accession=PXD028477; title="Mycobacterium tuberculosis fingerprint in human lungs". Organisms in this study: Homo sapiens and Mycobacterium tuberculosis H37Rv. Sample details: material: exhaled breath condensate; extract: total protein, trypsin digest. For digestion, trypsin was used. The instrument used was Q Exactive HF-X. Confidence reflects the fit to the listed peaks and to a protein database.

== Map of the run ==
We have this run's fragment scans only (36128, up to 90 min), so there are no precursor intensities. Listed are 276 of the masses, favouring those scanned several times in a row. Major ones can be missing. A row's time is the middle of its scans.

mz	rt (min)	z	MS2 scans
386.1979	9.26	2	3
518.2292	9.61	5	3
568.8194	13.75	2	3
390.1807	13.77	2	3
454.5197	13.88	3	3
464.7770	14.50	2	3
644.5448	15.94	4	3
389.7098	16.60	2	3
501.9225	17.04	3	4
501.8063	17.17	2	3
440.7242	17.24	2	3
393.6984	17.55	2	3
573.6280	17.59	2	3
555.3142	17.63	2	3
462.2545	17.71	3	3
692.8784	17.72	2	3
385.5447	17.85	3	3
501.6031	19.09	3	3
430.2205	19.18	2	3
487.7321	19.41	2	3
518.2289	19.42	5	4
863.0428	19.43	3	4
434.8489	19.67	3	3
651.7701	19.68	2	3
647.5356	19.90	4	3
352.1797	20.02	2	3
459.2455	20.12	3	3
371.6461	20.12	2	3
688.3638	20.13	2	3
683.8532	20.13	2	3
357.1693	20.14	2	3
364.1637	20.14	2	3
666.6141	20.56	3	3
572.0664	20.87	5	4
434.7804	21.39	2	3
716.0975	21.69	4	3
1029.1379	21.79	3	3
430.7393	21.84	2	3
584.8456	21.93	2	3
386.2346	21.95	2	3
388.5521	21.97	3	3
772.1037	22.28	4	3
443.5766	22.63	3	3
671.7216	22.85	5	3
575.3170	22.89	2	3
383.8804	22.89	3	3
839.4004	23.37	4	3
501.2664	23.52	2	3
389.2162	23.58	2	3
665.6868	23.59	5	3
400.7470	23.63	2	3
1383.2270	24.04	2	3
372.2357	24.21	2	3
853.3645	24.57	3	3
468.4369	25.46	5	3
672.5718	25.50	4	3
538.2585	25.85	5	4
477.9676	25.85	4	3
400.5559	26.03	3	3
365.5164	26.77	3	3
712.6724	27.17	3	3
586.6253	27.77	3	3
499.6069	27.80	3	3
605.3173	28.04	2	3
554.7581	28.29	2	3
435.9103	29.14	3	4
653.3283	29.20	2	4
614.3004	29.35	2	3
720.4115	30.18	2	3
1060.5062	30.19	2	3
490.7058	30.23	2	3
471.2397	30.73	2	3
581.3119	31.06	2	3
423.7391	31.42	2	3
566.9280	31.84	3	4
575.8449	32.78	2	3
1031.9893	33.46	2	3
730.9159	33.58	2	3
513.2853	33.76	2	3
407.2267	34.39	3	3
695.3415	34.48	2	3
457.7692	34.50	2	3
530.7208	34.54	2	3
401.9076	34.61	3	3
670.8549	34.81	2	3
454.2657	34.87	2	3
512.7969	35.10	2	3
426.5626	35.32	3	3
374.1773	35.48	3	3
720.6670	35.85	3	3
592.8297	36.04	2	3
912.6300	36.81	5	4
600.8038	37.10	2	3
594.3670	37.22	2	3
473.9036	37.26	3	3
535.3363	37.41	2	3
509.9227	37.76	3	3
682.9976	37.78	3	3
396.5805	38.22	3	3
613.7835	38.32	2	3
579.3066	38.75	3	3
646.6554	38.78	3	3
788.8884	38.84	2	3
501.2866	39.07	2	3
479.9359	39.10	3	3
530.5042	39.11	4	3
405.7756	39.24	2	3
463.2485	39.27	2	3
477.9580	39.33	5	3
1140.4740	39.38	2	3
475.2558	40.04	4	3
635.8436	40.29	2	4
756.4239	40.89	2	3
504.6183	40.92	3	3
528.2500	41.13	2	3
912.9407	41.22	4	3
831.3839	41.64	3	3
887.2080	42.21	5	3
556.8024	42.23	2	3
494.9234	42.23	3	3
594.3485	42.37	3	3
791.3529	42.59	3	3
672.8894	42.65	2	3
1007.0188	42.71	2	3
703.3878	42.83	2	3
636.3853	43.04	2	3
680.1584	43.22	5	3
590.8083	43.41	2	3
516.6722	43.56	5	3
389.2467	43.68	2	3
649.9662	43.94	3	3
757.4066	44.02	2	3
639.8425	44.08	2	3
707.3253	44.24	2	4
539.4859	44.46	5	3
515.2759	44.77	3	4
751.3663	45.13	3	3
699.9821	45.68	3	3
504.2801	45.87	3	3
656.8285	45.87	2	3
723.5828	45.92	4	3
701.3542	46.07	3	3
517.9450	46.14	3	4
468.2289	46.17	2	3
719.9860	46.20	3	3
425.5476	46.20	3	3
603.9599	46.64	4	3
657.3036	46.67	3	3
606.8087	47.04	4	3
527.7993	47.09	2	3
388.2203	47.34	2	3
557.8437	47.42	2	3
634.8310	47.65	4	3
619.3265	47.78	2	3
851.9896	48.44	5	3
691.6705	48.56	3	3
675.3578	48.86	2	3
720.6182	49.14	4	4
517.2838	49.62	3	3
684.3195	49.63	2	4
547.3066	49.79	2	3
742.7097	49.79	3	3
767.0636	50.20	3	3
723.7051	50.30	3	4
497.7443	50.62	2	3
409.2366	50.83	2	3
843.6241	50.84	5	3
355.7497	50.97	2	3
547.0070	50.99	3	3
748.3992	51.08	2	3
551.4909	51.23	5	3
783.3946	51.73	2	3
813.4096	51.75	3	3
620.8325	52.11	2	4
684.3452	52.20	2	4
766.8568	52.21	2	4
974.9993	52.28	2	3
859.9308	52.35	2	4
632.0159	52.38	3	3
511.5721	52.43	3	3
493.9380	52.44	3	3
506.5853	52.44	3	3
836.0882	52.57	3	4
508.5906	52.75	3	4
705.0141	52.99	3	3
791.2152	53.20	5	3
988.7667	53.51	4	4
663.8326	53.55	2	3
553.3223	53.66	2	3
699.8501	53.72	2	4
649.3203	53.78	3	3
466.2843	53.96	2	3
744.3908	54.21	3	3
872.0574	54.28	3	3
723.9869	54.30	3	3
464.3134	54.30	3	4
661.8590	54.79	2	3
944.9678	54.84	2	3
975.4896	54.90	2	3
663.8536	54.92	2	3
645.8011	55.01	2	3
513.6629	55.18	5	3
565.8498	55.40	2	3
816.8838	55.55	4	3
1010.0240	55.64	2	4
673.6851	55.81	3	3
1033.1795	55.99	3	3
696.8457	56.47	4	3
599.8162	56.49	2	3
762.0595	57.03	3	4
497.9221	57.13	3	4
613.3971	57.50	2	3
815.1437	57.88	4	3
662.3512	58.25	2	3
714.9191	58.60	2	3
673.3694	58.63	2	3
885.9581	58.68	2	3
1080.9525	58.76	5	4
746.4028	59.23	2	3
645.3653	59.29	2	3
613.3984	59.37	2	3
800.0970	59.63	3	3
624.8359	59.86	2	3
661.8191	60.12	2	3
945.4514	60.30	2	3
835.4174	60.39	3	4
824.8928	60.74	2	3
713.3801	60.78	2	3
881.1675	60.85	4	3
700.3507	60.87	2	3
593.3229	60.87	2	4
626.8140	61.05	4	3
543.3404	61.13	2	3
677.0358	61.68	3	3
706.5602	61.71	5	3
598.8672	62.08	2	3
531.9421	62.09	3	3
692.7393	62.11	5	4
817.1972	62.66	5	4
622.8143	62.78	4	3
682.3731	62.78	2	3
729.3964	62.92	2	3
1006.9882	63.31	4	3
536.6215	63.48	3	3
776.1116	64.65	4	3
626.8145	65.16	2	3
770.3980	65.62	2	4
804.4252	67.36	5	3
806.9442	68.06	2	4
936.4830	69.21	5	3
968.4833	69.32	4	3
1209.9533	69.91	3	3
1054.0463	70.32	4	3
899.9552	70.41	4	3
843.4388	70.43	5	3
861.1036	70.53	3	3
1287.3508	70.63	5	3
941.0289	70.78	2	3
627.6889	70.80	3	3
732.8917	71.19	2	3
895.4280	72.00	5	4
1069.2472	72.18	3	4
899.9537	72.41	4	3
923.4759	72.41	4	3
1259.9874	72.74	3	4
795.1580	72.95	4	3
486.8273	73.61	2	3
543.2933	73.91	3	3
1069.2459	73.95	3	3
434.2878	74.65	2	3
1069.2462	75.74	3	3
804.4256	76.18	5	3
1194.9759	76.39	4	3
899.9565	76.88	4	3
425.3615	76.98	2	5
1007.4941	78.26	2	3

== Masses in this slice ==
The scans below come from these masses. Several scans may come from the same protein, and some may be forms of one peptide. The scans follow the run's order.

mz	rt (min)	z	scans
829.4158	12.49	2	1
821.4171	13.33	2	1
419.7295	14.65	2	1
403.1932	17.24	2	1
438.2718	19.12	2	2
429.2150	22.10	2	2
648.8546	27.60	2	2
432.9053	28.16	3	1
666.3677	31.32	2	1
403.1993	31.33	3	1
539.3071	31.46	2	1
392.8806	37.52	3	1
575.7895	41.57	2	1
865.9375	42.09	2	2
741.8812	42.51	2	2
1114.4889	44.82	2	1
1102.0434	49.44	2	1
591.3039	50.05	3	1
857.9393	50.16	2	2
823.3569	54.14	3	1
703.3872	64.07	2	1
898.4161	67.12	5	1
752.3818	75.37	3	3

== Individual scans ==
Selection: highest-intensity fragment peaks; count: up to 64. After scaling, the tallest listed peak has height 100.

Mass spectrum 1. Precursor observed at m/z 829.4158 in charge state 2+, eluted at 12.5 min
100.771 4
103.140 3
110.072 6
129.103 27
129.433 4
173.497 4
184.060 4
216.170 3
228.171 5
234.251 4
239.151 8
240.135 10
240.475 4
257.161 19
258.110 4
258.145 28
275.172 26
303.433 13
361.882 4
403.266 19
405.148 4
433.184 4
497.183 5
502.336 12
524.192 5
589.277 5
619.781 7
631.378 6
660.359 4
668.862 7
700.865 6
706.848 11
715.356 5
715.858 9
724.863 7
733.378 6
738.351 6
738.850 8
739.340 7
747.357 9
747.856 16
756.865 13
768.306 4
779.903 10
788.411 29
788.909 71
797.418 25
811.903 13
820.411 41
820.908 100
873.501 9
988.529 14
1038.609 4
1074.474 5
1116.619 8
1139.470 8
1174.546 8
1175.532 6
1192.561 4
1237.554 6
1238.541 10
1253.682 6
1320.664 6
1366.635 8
ID: QEM(ox)HKDLEEVKQK [0.99]
Matched peaks:
275.172  y2
403.266  y3
502.336  y4
631.378  y5
873.501  y7
988.529  y8
1116.619  y9
1253.682  y10
700.865  y11^2
258.110  b2
405.148  b3
129.103  y1-H2O
257.161  y2-H2O
258.145  y2-NH3
668.862  y11-CH4SO^2
756.865  y12-NH3^2
524.192  b4-H2O
768.306  b6-NH3
1139.470  b9-NH3
1237.554  b10-H2O
1238.541  b10-NH3
619.781  b10-NH3^2
1366.635  b11-NH3
747.357  b12-H2O^2
747.856  b12-NH3^2
797.418  prec-CH4SO^2
820.411  prec-H2O^2
820.908  prec-NH3^2
228.171  int. VK
110.072  immonium H

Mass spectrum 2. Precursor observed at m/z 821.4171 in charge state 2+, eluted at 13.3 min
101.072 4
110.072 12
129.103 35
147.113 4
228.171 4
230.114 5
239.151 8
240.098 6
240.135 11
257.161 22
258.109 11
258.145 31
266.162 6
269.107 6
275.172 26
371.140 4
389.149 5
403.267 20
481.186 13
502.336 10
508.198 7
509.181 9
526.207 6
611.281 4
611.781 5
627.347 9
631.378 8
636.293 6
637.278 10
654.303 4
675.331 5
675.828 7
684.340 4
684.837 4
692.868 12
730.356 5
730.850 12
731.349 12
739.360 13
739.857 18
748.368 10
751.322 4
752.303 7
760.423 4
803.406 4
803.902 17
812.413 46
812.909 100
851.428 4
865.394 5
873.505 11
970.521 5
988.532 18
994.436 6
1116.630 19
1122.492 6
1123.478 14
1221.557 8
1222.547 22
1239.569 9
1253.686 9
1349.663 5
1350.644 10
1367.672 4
Compared with scan 1, this peptide measures about 16.00 Da lighter. Shared peaks include that scan's y2, y3, y4, y5, y7, y8, y9 and y10. Shifted by that mass, divided by the ion's charge: scan 1's b3 to 389.149, y11^2 to 692.868.
ID: QEMHKDLEEVKQK [0.99]
Matched peaks:
147.113  y1
275.172  y2
403.267  y3
502.336  y4
631.378  y5
760.423  y6
873.505  y7
988.532  y8
1116.630  y9
1253.686  y10
627.347  y10^2
692.868  y11^2
258.109  b2
389.149  b3
526.207  b4
654.303  b5
1239.569  b10
1367.672  b11
684.340  b11^2
748.368  b12^2
129.103  y1-H2O
257.161  y2-H2O
258.145  y2-NH3
970.521  y8-H2O
240.098  b2-H2O
371.140  b3-H2O
508.198  b4-H2O
509.181  b4-NH3
636.293  b5-H2O
637.278  b5-NH3
751.322  b6-H2O
752.303  b6-NH3
865.394  b7-NH3
994.436  b8-NH3
1122.492  b9-H2O
1123.478  b9-NH3
1221.557  b10-H2O
1222.547  b10-NH3
611.281  b10-H2O^2
611.781  b10-NH3^2
1349.663  b11-H2O
1350.644  b11-NH3
675.331  b11-H2O^2
675.828  b11-NH3^2
739.360  b12-H2O^2
739.857  b12-NH3^2
101.072  a1
230.114  a2
812.413  prec-H2O^2
812.909  prec-NH3^2
228.171  int. VK
266.162  int. HK
269.107  int. MH
110.072  immonium H
684.837  b11^2 M+1

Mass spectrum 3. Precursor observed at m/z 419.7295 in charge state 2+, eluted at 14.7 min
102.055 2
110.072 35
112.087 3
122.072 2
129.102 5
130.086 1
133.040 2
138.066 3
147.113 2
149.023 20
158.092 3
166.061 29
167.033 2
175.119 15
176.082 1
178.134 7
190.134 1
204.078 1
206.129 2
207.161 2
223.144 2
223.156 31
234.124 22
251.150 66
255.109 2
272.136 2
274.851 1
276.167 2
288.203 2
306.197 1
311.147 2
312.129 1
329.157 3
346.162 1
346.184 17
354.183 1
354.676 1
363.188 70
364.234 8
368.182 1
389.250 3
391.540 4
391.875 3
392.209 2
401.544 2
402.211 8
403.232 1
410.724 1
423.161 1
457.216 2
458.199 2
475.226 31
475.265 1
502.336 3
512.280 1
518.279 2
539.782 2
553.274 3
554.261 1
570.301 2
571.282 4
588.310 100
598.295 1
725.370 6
ID: LHLEGNR [0.80]; alternatively something unlisted [0.20]
Matched peaks:
175.119  y1
346.184  y3
475.226  y4
588.310  y5
725.370  y6
363.188  y6^2
251.150  b2
364.234  b3
158.092  y1-NH3
272.136  y2-NH3
329.157  y3-NH3
457.216  y4-H2O
458.199  y4-NH3
570.301  y5-H2O
571.282  y5-NH3
354.183  y6-H2O^2
354.676  y6-NH3^2
475.265  b4-H2O
223.156  a2
410.724  prec-H2O^2
102.055  immonium E
110.072  immonium H
112.087  immonium R-NH3

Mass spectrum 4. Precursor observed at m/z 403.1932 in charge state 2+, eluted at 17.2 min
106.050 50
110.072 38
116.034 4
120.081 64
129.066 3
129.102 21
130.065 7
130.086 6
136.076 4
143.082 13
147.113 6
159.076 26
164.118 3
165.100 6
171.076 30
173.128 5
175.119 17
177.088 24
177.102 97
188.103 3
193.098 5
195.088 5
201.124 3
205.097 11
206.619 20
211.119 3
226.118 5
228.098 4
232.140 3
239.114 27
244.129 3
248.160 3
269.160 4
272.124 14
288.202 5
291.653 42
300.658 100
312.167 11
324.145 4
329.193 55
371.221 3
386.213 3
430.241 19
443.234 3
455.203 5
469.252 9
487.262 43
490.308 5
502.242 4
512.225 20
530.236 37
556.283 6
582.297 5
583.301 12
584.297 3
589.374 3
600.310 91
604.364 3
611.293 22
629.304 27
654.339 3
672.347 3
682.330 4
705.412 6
ID: HTFSGVAS [0.95]
Matched peaks:
106.050  y1
177.088  y2
239.114  b2
530.236  b5
629.304  b6
159.076  y2-H2O
455.203  b4-H2O
512.225  b5-H2O
611.293  b6-H2O
682.330  b7-H2O
211.119  a2
502.242  a5
226.118  int. SGV-H2O
244.129  int. SGV
110.072  immonium H
120.081  immonium F

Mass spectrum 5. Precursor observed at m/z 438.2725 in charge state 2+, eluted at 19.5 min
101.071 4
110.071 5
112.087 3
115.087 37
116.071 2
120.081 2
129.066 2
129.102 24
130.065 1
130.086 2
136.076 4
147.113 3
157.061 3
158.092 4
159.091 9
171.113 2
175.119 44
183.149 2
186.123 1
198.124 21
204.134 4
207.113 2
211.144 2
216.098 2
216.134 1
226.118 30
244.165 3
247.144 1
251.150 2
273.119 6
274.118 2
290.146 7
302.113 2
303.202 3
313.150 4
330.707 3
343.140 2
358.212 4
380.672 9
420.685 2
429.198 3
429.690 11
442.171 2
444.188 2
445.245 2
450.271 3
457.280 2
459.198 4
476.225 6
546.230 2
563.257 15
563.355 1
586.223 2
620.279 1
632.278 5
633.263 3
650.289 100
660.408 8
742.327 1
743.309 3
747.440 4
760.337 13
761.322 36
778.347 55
ID: KSPLFVGK [0.90]
Matched peaks:
147.113  y1
204.134  y2
303.202  y3
450.271  y4
563.355  y5
660.408  y6
330.707  y6^2
747.440  y7
216.134  b2
129.102  y1-H2O
130.086  y1-NH3
186.123  y2-H2O
198.124  b2-H2O
120.081  immonium F

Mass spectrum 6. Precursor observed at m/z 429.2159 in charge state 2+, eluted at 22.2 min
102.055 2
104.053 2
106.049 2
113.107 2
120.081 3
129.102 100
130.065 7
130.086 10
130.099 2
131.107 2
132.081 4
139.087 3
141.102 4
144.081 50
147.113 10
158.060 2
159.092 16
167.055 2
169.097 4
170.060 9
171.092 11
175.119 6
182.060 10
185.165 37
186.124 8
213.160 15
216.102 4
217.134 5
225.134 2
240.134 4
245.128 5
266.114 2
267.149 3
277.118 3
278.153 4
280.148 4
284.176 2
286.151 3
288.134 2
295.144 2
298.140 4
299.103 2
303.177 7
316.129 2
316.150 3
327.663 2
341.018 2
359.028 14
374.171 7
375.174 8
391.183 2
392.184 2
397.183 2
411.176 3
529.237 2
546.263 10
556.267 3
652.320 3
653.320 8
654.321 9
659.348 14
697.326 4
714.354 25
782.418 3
ID: none found

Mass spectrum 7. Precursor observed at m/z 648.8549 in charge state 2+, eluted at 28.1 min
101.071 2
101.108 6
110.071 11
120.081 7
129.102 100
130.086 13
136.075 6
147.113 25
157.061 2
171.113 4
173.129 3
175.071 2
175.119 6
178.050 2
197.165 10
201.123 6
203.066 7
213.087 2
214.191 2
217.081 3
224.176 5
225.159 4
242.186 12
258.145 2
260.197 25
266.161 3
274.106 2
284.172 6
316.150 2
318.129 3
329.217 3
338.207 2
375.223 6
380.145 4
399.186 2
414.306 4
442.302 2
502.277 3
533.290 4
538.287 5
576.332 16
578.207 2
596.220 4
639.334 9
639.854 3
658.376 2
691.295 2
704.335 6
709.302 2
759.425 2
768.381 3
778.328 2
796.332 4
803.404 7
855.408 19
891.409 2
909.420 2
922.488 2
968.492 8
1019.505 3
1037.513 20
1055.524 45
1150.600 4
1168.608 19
ID: KLSISETYDLK [0.99]
Matched peaks:
147.113  y1
260.197  y2
375.223  y3
538.287  y4
639.334  y5
768.381  y6
855.408  y7
968.492  y8
1055.524  y9
1168.608  y10
242.186  b2
329.217  b3
442.302  b4
658.376  b6
759.425  b7
922.488  b8
1037.513  b9
1150.600  b10
129.102  y1-H2O
130.086  y1-NH3
224.176  b2-H2O
225.159  b2-NH3
1019.505  b9-H2O
101.108  a1
214.191  a2
414.306  a4
639.854  prec-H2O^2
173.129  int. LS-CO
201.123  int. LS
217.081  int. SE
318.129  int. SET
380.145  int. TYD
136.075  immonium Y

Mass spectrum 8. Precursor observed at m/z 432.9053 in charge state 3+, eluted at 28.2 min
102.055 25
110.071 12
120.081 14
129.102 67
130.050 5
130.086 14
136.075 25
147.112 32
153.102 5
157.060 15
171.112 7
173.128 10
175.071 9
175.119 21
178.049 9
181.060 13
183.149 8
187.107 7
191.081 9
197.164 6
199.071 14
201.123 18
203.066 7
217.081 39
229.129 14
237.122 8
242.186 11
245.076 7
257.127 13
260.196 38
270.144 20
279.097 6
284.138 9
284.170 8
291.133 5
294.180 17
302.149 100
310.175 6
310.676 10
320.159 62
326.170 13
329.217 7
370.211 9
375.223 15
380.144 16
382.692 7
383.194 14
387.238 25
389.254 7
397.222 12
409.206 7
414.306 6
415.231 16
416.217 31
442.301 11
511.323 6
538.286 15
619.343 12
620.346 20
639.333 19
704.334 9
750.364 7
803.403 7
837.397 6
The same neutral mass as scan 7, in a different charge state and at about the same time. The peaks in common include scan 7's b2, b3, b4, y1, y2, y3, y4 and y5.
ID: KLSISETYDLK [0.99]
Matched peaks:
147.112  y1
260.196  y2
375.223  y3
538.286  y4
639.333  y5
242.186  b2
329.217  b3
442.301  b4
129.102  y1-H2O
130.086  y1-NH3
750.364  y6-H2O
837.397  y7-H2O
511.323  b5-H2O
414.306  a4
380.144  int. TYD
102.055  immonium E
136.075  immonium Y

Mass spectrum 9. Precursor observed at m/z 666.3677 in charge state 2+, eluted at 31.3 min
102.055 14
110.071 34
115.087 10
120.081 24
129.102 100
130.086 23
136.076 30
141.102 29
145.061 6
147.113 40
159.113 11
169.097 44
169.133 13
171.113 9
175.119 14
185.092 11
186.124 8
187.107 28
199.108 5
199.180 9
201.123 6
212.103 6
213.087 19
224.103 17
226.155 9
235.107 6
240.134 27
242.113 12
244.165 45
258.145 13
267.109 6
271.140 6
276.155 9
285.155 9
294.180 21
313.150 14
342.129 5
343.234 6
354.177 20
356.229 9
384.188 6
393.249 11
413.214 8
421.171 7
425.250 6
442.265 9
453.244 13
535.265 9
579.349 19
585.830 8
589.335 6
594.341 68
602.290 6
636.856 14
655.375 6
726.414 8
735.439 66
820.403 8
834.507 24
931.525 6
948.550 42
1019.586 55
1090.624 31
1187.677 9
ID: GSPAANVGVK(cm)VFK [0.75]; alternatively something unlisted [0.25]
Matched peaks:
147.113  y1
294.180  y2
393.249  y3
579.349  y4
735.439  y6
834.507  y7
948.550  y8
1019.586  y9
1090.624  y10
1187.677  y11
594.341  y11^2
145.061  b2
242.113  b3
313.150  b4
384.188  b5
129.102  y1-H2O
130.086  y1-NH3
931.525  y8-NH3
585.830  y11-NH3^2
224.103  b3-H2O
285.155  a4
141.102  int. PA-CO
169.097  int. PA
185.092  int. SP
240.134  int. PAA
271.140  int. NVG
354.177  int. PAAN
442.265  int. VGVK(cm)
453.244  int. PAANV
120.081  immonium F

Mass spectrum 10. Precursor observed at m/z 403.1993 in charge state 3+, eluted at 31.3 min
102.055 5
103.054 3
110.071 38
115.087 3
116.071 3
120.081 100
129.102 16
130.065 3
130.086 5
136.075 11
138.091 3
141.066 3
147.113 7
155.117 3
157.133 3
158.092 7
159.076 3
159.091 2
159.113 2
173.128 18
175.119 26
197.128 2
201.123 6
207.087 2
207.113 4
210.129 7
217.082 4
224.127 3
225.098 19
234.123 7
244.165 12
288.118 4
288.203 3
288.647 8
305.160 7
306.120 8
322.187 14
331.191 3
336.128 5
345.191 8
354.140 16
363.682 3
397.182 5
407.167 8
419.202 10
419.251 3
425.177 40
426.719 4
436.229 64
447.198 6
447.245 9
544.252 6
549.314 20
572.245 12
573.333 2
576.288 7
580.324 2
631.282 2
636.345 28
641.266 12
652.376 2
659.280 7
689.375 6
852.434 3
ID: HSEAFSINFR [0.99]
Matched peaks:
175.119  y1
322.187  y2
436.229  y3
549.314  y4
636.345  y5
225.098  b2
354.140  b3
425.177  b4
572.245  b5
659.280  b6
158.092  y1-NH3
305.160  y2-NH3
419.202  y3-NH3
207.087  b2-H2O
336.128  b3-H2O
407.167  b4-H2O
641.266  b6-H2O
397.182  a4
544.252  a5
631.282  a6
173.128  int. SI-CO
201.123  int. SI
217.082  int. SE
288.118  int. SEA
102.055  immonium E
110.071  immonium H
120.081  immonium F

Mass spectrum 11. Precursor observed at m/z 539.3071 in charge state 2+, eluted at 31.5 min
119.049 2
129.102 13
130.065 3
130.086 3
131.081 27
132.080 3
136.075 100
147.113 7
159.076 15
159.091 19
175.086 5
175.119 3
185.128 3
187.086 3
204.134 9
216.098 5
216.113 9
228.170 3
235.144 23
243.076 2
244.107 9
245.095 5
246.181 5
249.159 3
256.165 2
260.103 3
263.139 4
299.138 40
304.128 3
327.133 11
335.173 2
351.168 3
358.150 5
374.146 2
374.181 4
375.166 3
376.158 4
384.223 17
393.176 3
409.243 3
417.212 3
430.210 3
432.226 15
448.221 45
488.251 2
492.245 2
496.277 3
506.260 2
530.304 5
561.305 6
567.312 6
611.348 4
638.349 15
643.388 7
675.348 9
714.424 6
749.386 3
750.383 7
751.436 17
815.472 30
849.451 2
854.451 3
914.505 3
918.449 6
ID: YVTALQNLR [0.75]; alternatively something unlisted [0.25]
Matched peaks:
175.119  y1
530.304  y4
643.388  y5
714.424  y6
815.472  y7
263.139  b2
417.212  b4-H2O
235.144  a2
136.075  immonium Y

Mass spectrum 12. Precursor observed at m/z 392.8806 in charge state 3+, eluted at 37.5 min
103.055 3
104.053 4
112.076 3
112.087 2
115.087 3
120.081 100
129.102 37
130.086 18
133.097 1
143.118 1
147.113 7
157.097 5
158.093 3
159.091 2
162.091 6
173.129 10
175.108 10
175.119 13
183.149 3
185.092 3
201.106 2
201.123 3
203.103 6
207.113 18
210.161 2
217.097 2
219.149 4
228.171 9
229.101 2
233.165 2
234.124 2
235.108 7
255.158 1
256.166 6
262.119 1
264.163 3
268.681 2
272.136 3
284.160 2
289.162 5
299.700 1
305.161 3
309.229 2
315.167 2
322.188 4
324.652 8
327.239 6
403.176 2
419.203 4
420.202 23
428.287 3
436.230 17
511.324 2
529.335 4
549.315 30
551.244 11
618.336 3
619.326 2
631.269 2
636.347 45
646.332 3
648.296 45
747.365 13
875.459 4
ID: TTVKVPMMNR [0.99]
Matched peaks:
175.119  y1
289.162  y2
420.202  y3
551.244  y4
648.296  y5
324.652  y5^2
747.365  y6
875.459  y7
203.103  b2
529.335  b5
158.093  y1-NH3
272.136  y2-NH3
403.176  y3-NH3
631.269  y5-NH3
185.092  b2-H2O
284.160  b3-H2O
511.324  b5-H2O
256.166  b5-H2O^2
175.108  a2
327.239  int. VKV
428.287  int. TVKV
104.053  immonium M
112.087  immonium R-NH3

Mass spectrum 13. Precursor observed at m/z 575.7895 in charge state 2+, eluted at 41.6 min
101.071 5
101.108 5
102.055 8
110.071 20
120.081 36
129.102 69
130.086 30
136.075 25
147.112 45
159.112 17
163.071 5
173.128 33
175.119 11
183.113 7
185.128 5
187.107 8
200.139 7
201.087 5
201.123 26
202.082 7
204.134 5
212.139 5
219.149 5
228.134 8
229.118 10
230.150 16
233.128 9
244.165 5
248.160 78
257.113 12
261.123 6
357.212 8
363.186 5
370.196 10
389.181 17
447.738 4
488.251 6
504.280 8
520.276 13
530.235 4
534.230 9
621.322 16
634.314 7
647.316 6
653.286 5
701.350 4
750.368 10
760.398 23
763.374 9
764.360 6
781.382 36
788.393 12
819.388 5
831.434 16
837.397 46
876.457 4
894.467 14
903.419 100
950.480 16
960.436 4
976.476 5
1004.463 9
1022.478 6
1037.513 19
ID: (fo)-DLLFRDDTK [0.90]
Matched peaks:
147.112  y1
248.160  y2
363.186  y3
634.314  y5
781.382  y6
894.467  y7
447.738  y7^2
504.280  y8^2
257.113  b2
370.196  b3
788.393  b6
903.419  b7
1004.463  b8
129.102  y1-H2O
130.086  y1-NH3
230.150  y2-H2O
763.374  y6-H2O
764.360  y6-NH3
876.457  y7-H2O
229.118  a2
760.398  a6
976.476  a8
534.230  int. FRDD
101.108  immonium K
120.081  immonium F

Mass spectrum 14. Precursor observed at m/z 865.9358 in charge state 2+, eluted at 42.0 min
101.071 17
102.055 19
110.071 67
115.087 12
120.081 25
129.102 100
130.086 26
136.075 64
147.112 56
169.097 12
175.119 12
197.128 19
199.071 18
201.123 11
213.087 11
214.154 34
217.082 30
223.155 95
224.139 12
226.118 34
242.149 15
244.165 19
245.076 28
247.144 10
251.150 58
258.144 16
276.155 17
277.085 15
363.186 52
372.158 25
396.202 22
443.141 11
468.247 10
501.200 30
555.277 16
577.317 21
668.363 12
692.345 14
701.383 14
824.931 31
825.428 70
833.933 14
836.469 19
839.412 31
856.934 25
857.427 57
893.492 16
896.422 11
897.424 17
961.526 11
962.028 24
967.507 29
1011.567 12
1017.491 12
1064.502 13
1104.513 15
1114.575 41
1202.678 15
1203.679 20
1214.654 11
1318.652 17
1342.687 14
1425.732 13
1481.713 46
ID: QLM(ox)EVFKFDTISEK [0.99]
Matched peaks:
147.112  y1
276.155  y2
363.186  y3
577.317  y5
692.345  y6
839.412  y7
967.507  y8
1114.575  y9
1342.687  y11
242.149  b2
129.102  y1-H2O
130.086  y1-NH3
258.144  y2-H2O
224.139  b2-H2O
372.158  b3-NH3
501.200  b4-NH3
101.071  a1
214.154  a2
833.933  prec-CH4SO^2
856.934  prec-H2O^2
857.427  prec-NH3^2
102.055  immonium E
120.081  immonium F

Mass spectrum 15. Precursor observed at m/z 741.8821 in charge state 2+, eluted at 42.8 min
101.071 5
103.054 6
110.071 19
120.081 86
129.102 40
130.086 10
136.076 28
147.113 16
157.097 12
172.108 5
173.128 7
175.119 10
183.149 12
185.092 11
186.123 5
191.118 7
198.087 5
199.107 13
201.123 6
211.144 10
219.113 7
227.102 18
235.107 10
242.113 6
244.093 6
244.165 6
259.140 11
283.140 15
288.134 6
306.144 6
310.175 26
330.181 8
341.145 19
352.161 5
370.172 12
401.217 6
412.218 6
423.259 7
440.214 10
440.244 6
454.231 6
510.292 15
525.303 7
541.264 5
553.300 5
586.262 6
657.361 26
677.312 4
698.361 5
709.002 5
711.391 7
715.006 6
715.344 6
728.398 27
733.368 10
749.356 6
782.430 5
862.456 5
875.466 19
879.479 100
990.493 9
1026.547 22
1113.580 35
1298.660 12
ID: SPGQSFPASQAHLR [0.90]
Matched peaks:
175.119  y1
711.391  y6
782.430  y7
879.479  y8
440.244  y8^2
1026.547  y9
1113.580  y10
1298.660  y12
698.361  y13^2
185.092  b2
242.113  b3
370.172  b4
862.456  y8-NH3
352.161  b4-H2O
586.262  b6-H2O
157.097  a2
733.368  prec-NH3^2
235.107  int. SF
283.140  int. PGQ
101.071  immonium Q
110.071  immonium H
120.081  immonium F

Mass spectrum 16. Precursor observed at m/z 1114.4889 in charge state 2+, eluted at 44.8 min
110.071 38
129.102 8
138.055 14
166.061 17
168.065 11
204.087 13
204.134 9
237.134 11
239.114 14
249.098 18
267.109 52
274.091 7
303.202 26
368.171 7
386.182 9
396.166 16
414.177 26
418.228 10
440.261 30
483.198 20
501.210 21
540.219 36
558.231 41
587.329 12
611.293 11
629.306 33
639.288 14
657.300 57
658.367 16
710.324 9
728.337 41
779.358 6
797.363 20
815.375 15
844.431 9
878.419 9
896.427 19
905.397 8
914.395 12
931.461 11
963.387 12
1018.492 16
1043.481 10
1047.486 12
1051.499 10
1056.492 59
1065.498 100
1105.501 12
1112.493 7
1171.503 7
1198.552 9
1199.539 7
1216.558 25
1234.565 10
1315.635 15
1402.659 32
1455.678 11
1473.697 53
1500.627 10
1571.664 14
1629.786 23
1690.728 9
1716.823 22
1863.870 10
ID: unassigned

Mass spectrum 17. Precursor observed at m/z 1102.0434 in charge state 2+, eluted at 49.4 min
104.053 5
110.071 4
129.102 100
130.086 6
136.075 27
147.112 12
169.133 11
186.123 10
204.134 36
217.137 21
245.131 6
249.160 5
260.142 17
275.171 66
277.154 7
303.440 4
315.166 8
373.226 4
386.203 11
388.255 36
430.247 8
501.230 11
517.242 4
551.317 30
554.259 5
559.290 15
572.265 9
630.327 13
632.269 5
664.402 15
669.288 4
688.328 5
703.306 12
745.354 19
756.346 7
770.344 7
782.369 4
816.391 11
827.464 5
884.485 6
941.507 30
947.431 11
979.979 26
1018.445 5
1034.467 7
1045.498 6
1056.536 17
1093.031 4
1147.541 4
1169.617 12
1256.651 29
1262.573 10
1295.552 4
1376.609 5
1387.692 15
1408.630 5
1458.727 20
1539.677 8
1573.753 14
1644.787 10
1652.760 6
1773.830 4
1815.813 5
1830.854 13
ID: IMKGEADAMSLDGGYLYIAGK [0.99]
Matched peaks:
147.112  y1
204.134  y2
275.171  y3
388.255  y4
551.317  y5
664.402  y6
827.464  y7
884.485  y8
941.507  y9
1056.536  y10
1169.617  y11
1256.651  y12
1387.692  y13
1458.727  y14
1573.753  y15
1644.787  y16
1773.830  y17
1830.854  y18
979.979  y19^2
1045.498  y20^2
245.131  b2
373.226  b3
430.247  b4
559.290  b5
630.327  b6
745.354  b7
816.391  b8
947.431  b9
1034.467  b10
1147.541  b11
1262.573  b12
1376.609  b14
1539.677  b15
770.344  b15^2
1652.760  b16
1815.813  b17
129.102  y1-H2O
130.086  y1-NH3
186.123  y2-H2O
217.137  a2
1093.031  prec-H2O^2
249.160  int. YL-CO
260.142  int. MK
277.154  int. YL
315.166  int. KGE
386.203  int. KGEA
104.053  immonium M
136.075  immonium Y

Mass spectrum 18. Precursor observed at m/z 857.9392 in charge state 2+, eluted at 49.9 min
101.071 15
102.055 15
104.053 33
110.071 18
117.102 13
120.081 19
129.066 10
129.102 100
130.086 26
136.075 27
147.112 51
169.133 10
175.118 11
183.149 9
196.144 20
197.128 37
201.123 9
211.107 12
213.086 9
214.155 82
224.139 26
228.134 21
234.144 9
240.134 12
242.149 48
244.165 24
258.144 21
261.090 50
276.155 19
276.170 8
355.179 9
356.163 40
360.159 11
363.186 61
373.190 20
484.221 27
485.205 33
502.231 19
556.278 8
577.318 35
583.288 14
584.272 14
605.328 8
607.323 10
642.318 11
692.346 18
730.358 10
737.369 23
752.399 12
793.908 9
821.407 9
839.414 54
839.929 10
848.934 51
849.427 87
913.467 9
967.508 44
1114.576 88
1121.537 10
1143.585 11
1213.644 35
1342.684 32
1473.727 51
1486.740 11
Against scan 14, this peptide measures about 15.99 Da lighter. Recurring here: scan 14's y2, y3, y5, y6, y7, y8, y9 and y11.
ID: QLMEVFKFDTISEK [0.99]
Matched peaks:
147.112  y1
276.155  y2
363.186  y3
577.318  y5
692.346  y6
839.414  y7
967.508  y8
1114.576  y9
1213.644  y10
607.323  y10^2
1342.684  y11
1473.727  y12
737.369  y12^2
793.908  y13^2
242.149  b2
373.190  b3
502.231  b4
129.102  y1-H2O
130.086  y1-NH3
258.144  y2-H2O
821.407  y7-H2O
224.139  b2-H2O
355.179  b3-H2O
356.163  b3-NH3
484.221  b4-H2O
485.205  b4-NH3
583.288  b5-H2O
584.272  b5-NH3
730.358  b6-H2O
1121.537  b9-NH3
101.071  a1
214.155  a2
848.934  prec-H2O^2
849.427  prec-NH3^2
201.123  int. IS
261.090  int. ME
276.170  int. FK
360.159  int. MEV
102.055  immonium E
104.053  immonium M
120.081  immonium F

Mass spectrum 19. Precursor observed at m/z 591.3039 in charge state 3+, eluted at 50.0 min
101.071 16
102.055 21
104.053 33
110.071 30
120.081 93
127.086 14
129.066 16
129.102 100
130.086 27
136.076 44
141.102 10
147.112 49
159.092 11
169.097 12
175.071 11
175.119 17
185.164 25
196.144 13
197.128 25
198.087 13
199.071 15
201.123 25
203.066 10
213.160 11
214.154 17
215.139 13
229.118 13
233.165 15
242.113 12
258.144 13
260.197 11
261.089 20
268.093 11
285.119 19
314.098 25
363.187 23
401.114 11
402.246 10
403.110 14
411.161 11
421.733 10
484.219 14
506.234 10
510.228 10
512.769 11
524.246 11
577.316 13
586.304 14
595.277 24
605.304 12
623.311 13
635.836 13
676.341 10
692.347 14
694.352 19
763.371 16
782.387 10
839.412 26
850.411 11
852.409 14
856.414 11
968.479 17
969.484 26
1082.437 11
Relative to scan 18, this peptide measures about 57.03 Da heavier. Recurring here: scan 18's y1, y3, y5, y6 and y7. Moved by the same mass, divided by the ion's charge: that scan's y10^2 to 635.836.
ID: QLMEVFK(cam)FDTISEK [0.90]
Matched peaks:
147.112  y1
363.187  y3
577.316  y5
692.347  y6
839.412  y7
512.769  y8^2
586.304  y9^2
635.836  y10^2
129.102  y1-H2O
130.086  y1-NH3
258.144  y2-H2O
484.219  b4-H2O
101.071  a1
214.154  a2
102.055  immonium E
104.053  immonium M
120.081  immonium F

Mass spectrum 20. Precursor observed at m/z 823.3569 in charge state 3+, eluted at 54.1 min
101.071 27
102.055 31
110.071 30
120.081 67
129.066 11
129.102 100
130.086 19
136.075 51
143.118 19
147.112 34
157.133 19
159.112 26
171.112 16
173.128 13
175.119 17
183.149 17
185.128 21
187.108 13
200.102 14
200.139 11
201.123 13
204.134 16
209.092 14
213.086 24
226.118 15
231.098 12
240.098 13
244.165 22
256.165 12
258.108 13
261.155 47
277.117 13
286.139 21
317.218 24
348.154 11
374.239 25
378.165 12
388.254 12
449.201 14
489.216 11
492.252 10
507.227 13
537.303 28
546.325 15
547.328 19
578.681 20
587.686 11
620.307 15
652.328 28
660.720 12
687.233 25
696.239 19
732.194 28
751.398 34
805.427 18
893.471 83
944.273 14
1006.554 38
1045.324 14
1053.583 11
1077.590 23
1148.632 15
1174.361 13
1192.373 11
ID: EPAC(cys)DDPDTEQAALAAVDYINK [0.85]; alternatively something unlisted [0.15]
Matched peaks:
147.112  y1
261.155  y2
374.239  y3
537.303  y4
652.328  y5
751.398  y6
893.471  y8
1006.554  y9
1077.590  y10
1148.632  y11
1192.373  b10
129.102  y1-H2O
130.086  y1-NH3
209.092  b2-H2O
732.194  b6-H2O
944.273  b8-H2O
1045.324  b9-H2O
1174.361  b10-H2O
102.055  a1
256.165  int. AAL
286.139  int. AVD
378.165  int. VDY
449.201  int. AVDY
101.071  immonium Q
136.075  immonium Y

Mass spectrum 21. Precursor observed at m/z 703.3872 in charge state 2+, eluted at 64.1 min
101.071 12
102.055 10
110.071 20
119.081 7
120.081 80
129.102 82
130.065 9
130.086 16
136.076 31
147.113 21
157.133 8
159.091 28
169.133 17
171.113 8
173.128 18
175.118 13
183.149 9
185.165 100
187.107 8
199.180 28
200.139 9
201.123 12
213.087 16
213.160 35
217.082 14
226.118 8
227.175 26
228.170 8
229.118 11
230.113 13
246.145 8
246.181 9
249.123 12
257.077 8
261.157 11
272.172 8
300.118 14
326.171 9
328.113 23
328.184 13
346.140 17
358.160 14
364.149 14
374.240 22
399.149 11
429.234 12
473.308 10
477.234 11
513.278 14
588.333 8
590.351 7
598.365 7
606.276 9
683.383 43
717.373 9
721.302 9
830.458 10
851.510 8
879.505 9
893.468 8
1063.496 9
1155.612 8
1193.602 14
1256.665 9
ID: no reliable match

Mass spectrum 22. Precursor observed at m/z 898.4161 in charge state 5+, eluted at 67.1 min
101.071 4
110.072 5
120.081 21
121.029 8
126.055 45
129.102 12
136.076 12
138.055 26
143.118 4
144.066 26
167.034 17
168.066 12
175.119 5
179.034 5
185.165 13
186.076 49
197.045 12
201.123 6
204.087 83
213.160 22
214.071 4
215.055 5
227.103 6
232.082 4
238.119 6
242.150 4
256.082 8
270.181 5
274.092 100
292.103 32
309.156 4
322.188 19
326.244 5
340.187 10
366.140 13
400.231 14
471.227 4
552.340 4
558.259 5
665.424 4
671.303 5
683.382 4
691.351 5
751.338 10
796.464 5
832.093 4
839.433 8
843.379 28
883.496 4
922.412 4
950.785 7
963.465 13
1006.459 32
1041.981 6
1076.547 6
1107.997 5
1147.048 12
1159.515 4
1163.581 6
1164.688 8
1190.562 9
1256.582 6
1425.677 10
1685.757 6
ID: unassigned

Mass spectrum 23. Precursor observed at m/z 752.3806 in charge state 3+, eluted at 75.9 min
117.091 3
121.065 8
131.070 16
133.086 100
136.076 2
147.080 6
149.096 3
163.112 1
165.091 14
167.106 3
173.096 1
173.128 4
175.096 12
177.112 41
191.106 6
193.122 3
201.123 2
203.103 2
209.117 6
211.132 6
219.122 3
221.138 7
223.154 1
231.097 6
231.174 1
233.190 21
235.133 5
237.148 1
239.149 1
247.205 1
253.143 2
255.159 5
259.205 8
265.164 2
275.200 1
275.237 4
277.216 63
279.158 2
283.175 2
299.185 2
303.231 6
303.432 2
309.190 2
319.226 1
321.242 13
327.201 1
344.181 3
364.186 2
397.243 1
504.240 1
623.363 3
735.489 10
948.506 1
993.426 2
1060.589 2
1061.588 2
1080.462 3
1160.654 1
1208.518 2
ID: SIYVSATVILQSGSDMVEAER [0.90]
Matched peaks:
504.240  y4
993.426  y9
1080.462  y10
1208.518  y11
201.123  b2
364.186  b3
173.128  a2
136.076  immonium Y

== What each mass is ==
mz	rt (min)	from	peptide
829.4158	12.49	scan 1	QEM(ox)HKDLEEVKQK
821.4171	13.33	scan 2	QEMHKDLEEVKQK
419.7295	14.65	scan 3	LHLEGNR (uncertain)
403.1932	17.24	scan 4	HTFSGVAS
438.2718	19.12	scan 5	KSPLFVGK
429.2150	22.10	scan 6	unknown
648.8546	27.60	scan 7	KLSISETYDLK
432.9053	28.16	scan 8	KLSISETYDLK
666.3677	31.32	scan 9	GSPAANVGVK(cm)VFK (uncertain)
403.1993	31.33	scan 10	HSEAFSINFR
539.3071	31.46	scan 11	YVTALQNLR (uncertain)
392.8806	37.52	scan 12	TTVKVPMMNR
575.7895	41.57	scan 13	(fo)-DLLFRDDTK
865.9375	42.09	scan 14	QLM(ox)EVFKFDTISEK
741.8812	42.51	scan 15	SPGQSFPASQAHLR
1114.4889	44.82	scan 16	unknown
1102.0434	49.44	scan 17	IMKGEADAMSLDGGYLYIAGK
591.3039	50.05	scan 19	QLMEVFK(cam)FDTISEK
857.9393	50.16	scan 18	QLMEVFKFDTISEK
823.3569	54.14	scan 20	EPAC(cys)DDPDTEQAALAAVDYINK
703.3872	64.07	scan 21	unknown
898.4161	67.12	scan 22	unknown
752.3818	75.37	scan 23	SIYVSATVILQSGSDMVEAER